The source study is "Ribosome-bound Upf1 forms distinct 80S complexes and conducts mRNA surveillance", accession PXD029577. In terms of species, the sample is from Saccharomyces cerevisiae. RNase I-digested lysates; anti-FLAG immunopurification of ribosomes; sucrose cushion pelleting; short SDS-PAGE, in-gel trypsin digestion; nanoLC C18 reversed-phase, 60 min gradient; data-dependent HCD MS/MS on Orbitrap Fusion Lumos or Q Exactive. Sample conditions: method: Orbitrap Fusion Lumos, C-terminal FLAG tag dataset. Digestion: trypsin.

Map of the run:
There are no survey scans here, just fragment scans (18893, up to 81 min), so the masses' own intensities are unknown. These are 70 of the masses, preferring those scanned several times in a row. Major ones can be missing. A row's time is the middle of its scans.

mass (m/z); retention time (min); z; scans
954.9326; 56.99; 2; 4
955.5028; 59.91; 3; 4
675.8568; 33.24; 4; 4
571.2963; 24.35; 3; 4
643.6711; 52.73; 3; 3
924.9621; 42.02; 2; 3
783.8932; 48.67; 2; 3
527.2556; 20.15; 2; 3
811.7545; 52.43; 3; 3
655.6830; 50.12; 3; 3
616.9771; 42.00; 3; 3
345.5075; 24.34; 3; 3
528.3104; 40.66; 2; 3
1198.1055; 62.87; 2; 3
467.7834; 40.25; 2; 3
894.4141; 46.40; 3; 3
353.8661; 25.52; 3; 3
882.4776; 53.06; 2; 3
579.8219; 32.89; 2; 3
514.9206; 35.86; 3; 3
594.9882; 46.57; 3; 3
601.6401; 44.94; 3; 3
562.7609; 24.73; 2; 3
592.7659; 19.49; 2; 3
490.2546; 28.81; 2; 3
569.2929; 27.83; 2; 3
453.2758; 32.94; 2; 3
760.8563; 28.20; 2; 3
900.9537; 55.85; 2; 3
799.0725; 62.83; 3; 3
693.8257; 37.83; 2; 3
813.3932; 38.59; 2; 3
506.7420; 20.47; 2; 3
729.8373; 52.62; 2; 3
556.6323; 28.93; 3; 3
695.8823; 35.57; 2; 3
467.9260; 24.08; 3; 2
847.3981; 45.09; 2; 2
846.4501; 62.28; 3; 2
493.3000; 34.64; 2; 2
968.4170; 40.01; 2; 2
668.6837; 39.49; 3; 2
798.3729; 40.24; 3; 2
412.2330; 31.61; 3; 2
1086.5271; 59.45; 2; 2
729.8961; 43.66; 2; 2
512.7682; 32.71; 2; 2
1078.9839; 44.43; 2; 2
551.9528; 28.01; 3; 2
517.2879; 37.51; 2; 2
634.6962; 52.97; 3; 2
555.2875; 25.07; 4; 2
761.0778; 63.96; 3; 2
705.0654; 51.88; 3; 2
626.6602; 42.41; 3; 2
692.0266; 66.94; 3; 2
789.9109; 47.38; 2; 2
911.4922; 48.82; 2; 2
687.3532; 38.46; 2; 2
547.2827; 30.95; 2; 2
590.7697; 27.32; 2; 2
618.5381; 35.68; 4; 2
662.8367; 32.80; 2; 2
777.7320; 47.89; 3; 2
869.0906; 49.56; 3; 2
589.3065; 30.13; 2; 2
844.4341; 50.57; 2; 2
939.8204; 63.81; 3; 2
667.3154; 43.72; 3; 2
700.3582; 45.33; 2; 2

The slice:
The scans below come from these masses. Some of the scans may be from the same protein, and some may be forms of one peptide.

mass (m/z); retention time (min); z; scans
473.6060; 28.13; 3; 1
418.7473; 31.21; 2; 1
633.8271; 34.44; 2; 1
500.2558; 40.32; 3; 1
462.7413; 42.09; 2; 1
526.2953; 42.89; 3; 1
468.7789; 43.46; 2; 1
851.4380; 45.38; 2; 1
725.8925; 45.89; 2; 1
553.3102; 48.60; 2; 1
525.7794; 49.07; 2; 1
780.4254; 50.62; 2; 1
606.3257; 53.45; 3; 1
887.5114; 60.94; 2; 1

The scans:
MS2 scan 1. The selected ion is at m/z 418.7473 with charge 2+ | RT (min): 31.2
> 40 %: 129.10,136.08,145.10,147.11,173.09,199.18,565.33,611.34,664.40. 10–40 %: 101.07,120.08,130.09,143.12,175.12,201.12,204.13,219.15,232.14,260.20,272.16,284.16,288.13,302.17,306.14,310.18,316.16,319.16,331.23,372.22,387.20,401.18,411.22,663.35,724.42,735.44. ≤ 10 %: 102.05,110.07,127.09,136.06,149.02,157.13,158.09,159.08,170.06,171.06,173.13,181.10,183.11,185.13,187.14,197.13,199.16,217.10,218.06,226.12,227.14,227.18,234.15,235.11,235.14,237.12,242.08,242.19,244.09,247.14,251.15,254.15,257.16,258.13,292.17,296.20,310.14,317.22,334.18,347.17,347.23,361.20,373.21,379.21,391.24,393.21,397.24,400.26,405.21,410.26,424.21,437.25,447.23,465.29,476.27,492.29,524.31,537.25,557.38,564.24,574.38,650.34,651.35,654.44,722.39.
Candidate: TAVFSALK, 99%
Source protein: Proteasome component ECM29 (ECM29, P38737)
Explained peaks: 147.11 is y1, 260.20 is y2, 331.23 is y3, 565.33 is y5, 664.40 is y6, 735.44 is y7, 173.09 is b2, 272.16 is b3, 129.10 is y1-H2O, 130.09 is y1-NH3, 242.19 is y2-H2O, 400.26 is y4-H2O, 201.12 is y4-NH3++, 254.15 is b3-H2O, 145.10 is a2, 288.13 is int FSA-H2O, 306.14 is int FSA, 316.16 is int VFS-H2O, 334.18 is int VFS, 405.21 is int AVFS, 120.08 is F immonium
Probably mixed in: IISLTYK/2 at m/z 419.26, with 227.18 is b2, 310.18 is y2, 411.22 is y3, 524.31 is y4, 611.34 is y5, 724.42 is y6

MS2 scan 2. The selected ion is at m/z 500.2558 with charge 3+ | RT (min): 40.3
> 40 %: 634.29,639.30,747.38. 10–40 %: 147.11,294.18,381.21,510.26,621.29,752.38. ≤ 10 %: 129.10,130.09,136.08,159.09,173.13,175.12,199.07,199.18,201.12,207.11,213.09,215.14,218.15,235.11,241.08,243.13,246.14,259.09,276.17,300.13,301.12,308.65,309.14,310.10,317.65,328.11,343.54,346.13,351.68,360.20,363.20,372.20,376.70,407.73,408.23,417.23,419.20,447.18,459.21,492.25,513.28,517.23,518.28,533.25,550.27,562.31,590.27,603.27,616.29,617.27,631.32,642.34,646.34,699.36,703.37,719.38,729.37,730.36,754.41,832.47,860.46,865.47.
Candidate: TNRFDIIEESFK, 99%
Source protein: Proteasome component ECM29 (ECM29, P38737)
Explained peaks: 147.11 is y1, 294.18 is y2, 381.21 is y3, 510.26 is y4, 639.30 is y5, 752.38 is y6, 376.70 is y6++, 865.47 is y7, 642.34 is y10++, 699.36 is y11++, 372.20 is b3, 634.29 is b5, 317.65 is b5++, 747.38 is b6, 860.46 is b7, 129.10 is y1-H2O, 130.09 is y1-NH3, 276.17 is y2-H2O, 363.20 is y3-H2O, 492.25 is y4-H2O, 621.29 is y5-H2O, 199.07 is b2-NH3, 616.29 is b5-H2O, 617.27 is b5-NH3, 309.14 is b5-NH3++, 729.37 is b6-H2O, 719.38 is a6, 832.47 is a7, 207.11 is int SF-CO, 215.14 is int IE-CO, 235.11 is int SF, 241.08 is int EE-H2O, 243.13 is int IE, 259.09 is int EE, 328.11 is int EES-H2O, 346.13 is int EES, 419.20 is int RFD, 459.21 is int IEES, 533.25 is int NRFD

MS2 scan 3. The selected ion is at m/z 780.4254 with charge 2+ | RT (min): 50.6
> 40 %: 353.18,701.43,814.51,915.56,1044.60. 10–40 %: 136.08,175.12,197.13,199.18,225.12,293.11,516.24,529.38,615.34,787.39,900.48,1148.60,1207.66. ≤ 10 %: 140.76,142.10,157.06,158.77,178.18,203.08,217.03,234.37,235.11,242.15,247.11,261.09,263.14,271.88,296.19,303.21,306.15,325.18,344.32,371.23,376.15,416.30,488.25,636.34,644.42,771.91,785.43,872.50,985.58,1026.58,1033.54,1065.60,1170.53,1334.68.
Candidate: [Gln->pyro-Glu]-QLQYETLGDILKR, 99%
Source protein: Proteasome component ECM29 (ECM29, P38737)
Explained peaks: 175.12 is y1, 303.21 is y2, 416.30 is y3, 529.38 is y4, 701.43 is y6, 814.51 is y7, 915.56 is y8, 1044.60 is y9, 1207.66 is y10, 225.12 is b2, 353.18 is b3, 516.24 is b4, 197.13 is a2, 325.18 is a3, 771.91 is parent-NH3++, 242.15 is int LQ, 293.11 is int YE, 136.08 is Y immonium

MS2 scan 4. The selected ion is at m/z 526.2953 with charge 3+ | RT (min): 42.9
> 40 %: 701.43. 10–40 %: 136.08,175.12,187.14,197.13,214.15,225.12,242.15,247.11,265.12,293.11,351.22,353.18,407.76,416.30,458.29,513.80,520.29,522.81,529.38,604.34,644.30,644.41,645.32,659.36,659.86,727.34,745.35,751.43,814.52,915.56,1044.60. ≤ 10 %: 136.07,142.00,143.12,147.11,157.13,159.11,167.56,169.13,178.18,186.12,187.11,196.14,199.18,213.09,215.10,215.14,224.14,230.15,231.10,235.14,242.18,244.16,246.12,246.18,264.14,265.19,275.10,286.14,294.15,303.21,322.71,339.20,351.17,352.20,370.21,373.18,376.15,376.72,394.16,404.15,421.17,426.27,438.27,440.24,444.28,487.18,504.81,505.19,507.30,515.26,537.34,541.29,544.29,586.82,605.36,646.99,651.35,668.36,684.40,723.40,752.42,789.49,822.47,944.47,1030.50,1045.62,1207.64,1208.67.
Compared with scan 3, the neutral mass is about 17.03 Da heavier. The peaks in common include that scan's y1, y2, y3, y4, y6, y7, y8 and y9. Shifted by that mass: scan 3's b2 to 242.15, b3 to 370.21.
Candidate: QLQYETLGDILKR, 99%
Source protein: Proteasome component ECM29 (ECM29, P38737)
Explained peaks: 175.12 is y1, 303.21 is y2, 416.30 is y3, 529.38 is y4, 265.19 is y4++, 644.41 is y5, 322.71 is y5++, 701.43 is y6, 351.22 is y6++, 814.52 is y7, 407.76 is y7++, 915.56 is y8, 458.29 is y8++, 1044.60 is y9, 522.81 is y9++, 604.34 is y10++, 668.36 is y11++, 242.15 is b2, 370.21 is b3, 684.40 is y6-NH3, 513.80 is y9-H2O++, 659.36 is y11-H2O++, 659.86 is y11-NH3++, 224.14 is b2-H2O, 225.12 is b2-NH3, 352.20 is b3-H2O, 353.18 is b3-NH3, 515.26 is b4-H2O, 644.30 is b5-H2O, 745.35 is b6-H2O, 214.15 is a2, 520.29 is parent-H2O+++, 187.14 is int TL-CO, 197.13 is int TL-H2O, 213.09 is int ET-H2O, 215.14 is int TL, 231.10 is int ET, 265.12 is int YE-CO, 275.10 is int YE-H2O, 286.14 is int LGD, 293.11 is int YE, 376.15 is int YET-H2O, 394.16 is int YET, 421.17 is int QYE, 136.08 is Y immonium

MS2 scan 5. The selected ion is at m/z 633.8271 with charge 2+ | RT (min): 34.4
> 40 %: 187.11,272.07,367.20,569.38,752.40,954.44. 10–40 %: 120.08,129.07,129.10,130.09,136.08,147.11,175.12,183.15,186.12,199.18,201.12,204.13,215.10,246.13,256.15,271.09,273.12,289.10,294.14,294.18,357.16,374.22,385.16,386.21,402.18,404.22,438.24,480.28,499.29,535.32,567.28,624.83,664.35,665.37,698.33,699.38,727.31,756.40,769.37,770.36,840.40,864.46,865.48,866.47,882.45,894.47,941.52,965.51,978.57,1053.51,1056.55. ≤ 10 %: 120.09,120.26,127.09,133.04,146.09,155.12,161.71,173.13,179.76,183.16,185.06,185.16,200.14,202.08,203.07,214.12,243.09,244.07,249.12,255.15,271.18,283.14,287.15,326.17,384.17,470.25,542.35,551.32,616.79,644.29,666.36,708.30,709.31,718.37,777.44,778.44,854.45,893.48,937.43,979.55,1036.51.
Candidate: QC[Carbamidomethyl]LISNAIYGK, 99%
Source protein: Proteasome component ECM29 (ECM29, P38737)
Explained peaks: 147.11 is y1, 204.13 is y2, 367.20 is y3, 480.28 is y4, 551.32 is y5, 665.37 is y6, 752.40 is y7, 865.48 is y8, 978.57 is y9, 289.10 is b2, 402.18 is b3, 129.10 is y1-H2O, 130.09 is y1-NH3, 186.12 is y2-H2O, 187.11 is y2-NH3, 271.09 is b2-H2O, 272.07 is b2-NH3, 384.17 is b3-H2O, 385.16 is b3-NH3, 698.33 is b6-H2O, 769.37 is b7-H2O, 770.36 is b7-NH3, 882.45 is b8-H2O, 624.83 is parent-H2O++, 273.12 is int SNA, 386.21 is int ISNA, 133.04 is C(cam) immonium, 136.08 is Y immonium
Probably mixed in: DVVNIC[Carbamidomethyl]EGSFK/2 at m/z 634.30, with 215.10 is b2, 294.18 is y2, 438.24 is y4, 567.28 is y5, 727.31 is y6, 840.40 is y7, 954.44 is y8, 1053.51 is y9

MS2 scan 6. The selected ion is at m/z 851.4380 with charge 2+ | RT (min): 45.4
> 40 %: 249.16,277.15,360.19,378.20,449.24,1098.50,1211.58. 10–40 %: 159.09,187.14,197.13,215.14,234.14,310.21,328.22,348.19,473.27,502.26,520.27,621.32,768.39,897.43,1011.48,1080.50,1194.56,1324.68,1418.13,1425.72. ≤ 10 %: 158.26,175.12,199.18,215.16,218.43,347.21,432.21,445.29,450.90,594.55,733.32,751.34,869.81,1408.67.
Candidate: YLTLLSNEFTATNSK, 99%
Source protein: Proteasome component ECM29 (ECM29, P38737)
Explained peaks: 234.14 is y2, 348.19 is y3, 449.24 is y4, 520.27 is y5, 621.32 is y6, 768.39 is y7, 897.43 is y8, 1011.48 is y9, 1098.50 is y10, 1211.58 is y11, 1324.68 is y12, 1425.72 is y13, 277.15 is b2, 378.20 is b3, 432.21 is y4-NH3, 502.26 is y5-H2O, 1080.50 is y10-H2O, 1194.56 is y11-NH3, 360.19 is b3-H2O, 473.27 is b4-H2O, 249.16 is a2, 187.14 is int LT-CO, 197.13 is int LT-H2O, 215.14 is int LT, 310.21 is int LTL-H2O, 328.22 is int LTL

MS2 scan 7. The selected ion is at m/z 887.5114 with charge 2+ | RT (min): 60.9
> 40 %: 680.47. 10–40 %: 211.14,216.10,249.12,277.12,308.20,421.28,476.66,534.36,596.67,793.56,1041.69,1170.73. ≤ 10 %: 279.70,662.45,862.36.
Candidate: FETNLQTFLPPLLLK, 60%
Source protein: Proteasome component ECM29 (ECM29, P38737), if the peptide is right
Explained peaks: 680.47 is y6, 793.56 is y7, 277.12 is b2, 249.12 is a2, 211.14 is int LP, 216.10 is int TN, 308.20 is int LPP, 421.28 is int LPPL, 534.36 is int PPLLL

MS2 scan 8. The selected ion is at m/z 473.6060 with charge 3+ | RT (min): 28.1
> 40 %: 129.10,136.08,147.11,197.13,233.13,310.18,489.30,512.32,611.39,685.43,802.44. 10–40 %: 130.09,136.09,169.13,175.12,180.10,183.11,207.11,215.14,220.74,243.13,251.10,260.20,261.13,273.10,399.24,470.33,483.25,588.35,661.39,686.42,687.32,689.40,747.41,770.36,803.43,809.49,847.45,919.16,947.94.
Candidate: LREIVM[Oxidation]TASAAIK, 99%
Source protein: DNA-directed RNA polymerase I subunit RPA190 (RPA190, P10964)
Explained peaks: 147.11 is y1, 260.20 is y2, 489.30 is y5, 661.39 is y7, 399.24 is b3, 512.32 is b4, 611.39 is b5, 129.10 is y1-H2O, 130.09 is y1-NH3

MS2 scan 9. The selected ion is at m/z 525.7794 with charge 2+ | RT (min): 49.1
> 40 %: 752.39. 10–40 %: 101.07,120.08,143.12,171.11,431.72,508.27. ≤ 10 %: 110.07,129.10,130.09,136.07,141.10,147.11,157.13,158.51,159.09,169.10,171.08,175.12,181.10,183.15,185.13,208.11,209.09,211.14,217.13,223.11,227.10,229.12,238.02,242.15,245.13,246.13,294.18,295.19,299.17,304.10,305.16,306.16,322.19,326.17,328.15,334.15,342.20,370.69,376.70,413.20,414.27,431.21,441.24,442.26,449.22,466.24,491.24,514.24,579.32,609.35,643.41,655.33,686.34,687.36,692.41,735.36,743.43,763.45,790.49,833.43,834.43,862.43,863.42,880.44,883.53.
Candidate: GLQPFWFR, 99%
Source protein: Proteasome component ECM29 (ECM29, P38737)
Explained peaks: 175.12 is y1, 322.19 is y2, 508.27 is y3, 655.33 is y4, 752.39 is y5, 376.70 is y5++, 880.44 is y6, 171.11 is b2, 299.17 is b3, 305.16 is y2-NH3, 491.24 is y3-NH3, 735.36 is y5-NH3, 863.42 is y6-NH3, 143.12 is a2, 217.13 is int PF-CO, 242.15 is int LQ, 245.13 is int PF, 306.16 is int FW-CO, 334.15 is int FW, 431.21 is int PFW, 101.07 is Q immonium, 120.08 is F immonium, 159.09 is W immonium

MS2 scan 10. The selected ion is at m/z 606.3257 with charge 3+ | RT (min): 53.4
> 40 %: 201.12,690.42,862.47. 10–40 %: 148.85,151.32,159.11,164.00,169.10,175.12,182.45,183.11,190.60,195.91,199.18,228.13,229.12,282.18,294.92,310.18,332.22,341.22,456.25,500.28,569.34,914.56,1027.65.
Candidate: DILNLASEVGDPALVYK, 90%
Source protein: Proteasome component ECM29 (ECM29, P38737)
Explained peaks: 310.18 is y2, 690.42 is y6, 862.47 is y8, 229.12 is b2, 456.25 is b4, 569.34 is b5, 201.12 is a2, 169.10 is int PA, 228.13 is int LN, 341.22 is int ILN

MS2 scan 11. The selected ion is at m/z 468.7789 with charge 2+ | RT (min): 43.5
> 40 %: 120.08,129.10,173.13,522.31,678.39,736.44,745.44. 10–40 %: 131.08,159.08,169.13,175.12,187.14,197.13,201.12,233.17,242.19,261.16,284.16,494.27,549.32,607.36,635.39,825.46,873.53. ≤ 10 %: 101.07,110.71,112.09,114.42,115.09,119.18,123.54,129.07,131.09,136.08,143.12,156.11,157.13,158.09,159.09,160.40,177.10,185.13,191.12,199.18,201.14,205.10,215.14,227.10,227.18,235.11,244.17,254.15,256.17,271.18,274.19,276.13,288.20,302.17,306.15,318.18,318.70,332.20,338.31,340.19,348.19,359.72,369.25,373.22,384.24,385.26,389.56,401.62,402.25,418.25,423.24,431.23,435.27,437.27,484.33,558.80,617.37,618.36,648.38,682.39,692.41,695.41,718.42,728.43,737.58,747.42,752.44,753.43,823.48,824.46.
Candidate: SLTLSFIR, 99%
Source protein: Proteasome component ECM29 (ECM29, P38737)
Explained peaks: 175.12 is y1, 288.20 is y2, 435.27 is y3, 522.31 is y4, 635.39 is y5, 736.44 is y6, 201.12 is b2, 302.17 is b3, 158.09 is y1-NH3, 271.18 is y2-NH3, 418.25 is y3-NH3, 617.37 is y5-H2O, 618.36 is y5-NH3, 718.42 is y6-H2O, 359.72 is y6-H2O++, 284.16 is b3-H2O, 173.13 is a2, 187.14 is int LT-CO, 197.13 is int LT-H2O, 215.14 is int LT, 233.17 is int FI-CO, 235.11 is int SF, 261.16 is int FI, 348.19 is int LSF, 112.09 is R-NH3 immonium, 120.08 is F immonium

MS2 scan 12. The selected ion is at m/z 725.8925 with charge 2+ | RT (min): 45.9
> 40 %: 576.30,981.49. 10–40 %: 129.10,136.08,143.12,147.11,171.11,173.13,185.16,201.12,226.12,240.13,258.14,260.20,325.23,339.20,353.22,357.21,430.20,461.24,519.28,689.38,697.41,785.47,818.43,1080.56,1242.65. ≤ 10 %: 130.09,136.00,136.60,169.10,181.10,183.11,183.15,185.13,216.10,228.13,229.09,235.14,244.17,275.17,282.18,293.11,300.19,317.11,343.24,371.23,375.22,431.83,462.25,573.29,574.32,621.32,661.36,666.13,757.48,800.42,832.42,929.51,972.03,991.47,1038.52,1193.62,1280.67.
Candidate: GLSLVYEIGGSDLK, 99%
Source protein: Proteasome component ECM29 (ECM29, P38737)
Explained peaks: 147.11 is y1, 260.20 is y2, 375.22 is y3, 462.25 is y4, 519.28 is y5, 576.30 is y6, 689.38 is y7, 818.43 is y8, 981.49 is y9, 1080.56 is y10, 1280.67 is y12, 171.11 is b2, 258.14 is b3, 371.23 is b4, 129.10 is y1-H2O, 130.09 is y1-NH3, 357.21 is y3-H2O, 240.13 is b3-H2O, 353.22 is b4-H2O, 143.12 is a2, 343.24 is a4, 173.13 is int LS-CO, 183.11 is int LS-H2O, 201.12 is int LS, 228.13 is int IGG, 282.18 is int SLV-H2O, 293.11 is int YE, 300.19 is int SLV, 317.11 is int GGSD, 136.08 is Y immonium

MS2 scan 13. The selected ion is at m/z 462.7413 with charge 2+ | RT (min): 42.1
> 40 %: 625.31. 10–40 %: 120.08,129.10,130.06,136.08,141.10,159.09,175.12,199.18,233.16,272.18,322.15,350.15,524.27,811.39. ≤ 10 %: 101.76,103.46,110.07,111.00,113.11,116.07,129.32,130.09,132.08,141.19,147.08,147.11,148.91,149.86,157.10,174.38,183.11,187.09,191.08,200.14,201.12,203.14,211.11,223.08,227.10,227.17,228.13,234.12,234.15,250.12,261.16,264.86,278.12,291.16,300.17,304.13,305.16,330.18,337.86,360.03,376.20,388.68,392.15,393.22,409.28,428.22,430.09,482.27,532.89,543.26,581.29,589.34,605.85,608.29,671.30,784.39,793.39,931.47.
Candidate: IWTMAFR, 99%
Source protein: Proteasome component ECM29 (ECM29, P38737)
Explained peaks: 175.12 is y1, 393.22 is y3, 524.27 is y4, 625.31 is y5, 811.39 is y6, 300.17 is b2, 305.16 is y2-NH3, 376.20 is y3-NH3, 272.18 is a2, 304.13 is int TMA, 350.15 is int MAF, 120.08 is F immonium, 159.09 is W immonium

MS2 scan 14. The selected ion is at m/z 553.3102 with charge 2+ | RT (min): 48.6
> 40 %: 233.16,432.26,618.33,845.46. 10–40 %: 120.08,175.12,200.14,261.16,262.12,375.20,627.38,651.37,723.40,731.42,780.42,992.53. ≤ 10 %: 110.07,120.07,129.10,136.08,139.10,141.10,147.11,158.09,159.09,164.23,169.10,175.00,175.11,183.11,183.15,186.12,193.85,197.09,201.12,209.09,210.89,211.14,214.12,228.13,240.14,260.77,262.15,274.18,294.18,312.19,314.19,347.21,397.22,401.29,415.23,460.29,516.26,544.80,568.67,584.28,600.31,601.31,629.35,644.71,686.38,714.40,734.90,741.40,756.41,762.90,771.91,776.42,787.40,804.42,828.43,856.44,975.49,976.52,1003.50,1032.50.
Candidate: LFNIWGTVR, 99%
Source protein: Proteasome component ECM29 (ECM29, P38737)
Explained peaks: 175.12 is y1, 274.18 is y2, 432.26 is y4, 618.33 is y5, 731.42 is y6, 845.46 is y7, 992.53 is y8, 261.16 is b2, 375.20 is b3, 158.09 is y1-NH3, 415.23 is y4-NH3, 601.31 is y5-NH3, 714.40 is y6-NH3, 828.43 is y7-NH3, 975.49 is y8-NH3, 233.16 is a2, 347.21 is a3, 544.80 is parent-NH3++, 183.11 is int TV-H2O, 200.14 is int NI-CO, 201.12 is int TV, 228.13 is int NI, 262.12 is int FN, 120.08 is F immonium, 159.09 is W immonium

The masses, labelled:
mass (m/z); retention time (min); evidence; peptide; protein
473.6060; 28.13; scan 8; LREIVM[Oxidation]TASAAIK; RPA190
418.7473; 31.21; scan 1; TAVFSALK; ECM29
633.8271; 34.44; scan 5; QC[Carbamidomethyl]LISNAIYGK; ECM29
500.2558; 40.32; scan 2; TNRFDIIEESFK; ECM29
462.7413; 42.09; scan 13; IWTMAFR; ECM29
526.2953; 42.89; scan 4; QLQYETLGDILKR; ECM29
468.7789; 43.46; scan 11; SLTLSFIR; ECM29
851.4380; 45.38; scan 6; YLTLLSNEFTATNSK; ECM29
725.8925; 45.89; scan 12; GLSLVYEIGGSDLK; ECM29
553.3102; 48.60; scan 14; LFNIWGTVR; ECM29
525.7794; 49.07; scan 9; GLQPFWFR; ECM29
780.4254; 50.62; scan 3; [Gln->pyro-Glu]-QLQYETLGDILKR; ECM29
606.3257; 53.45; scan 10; DILNLASEVGDPALVYK; ECM29
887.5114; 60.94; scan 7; FETNLQTFLPPLLLK (uncertain); ECM29, if the peptide is right

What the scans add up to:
- Scans 1, 2, 3, 4, 5, 6, 9, 10, 11, 12, 13 and 14: 11 peptides of Proteasome component ECM29 (ECM29, P38737). These scans cover residues 54-61, 356-363, 422-434, 534-562, 624-634, 677-691, 1015-1028, 1082-1098 and 1225-1231 of its 1868 residues. Scan 7 may belong here too.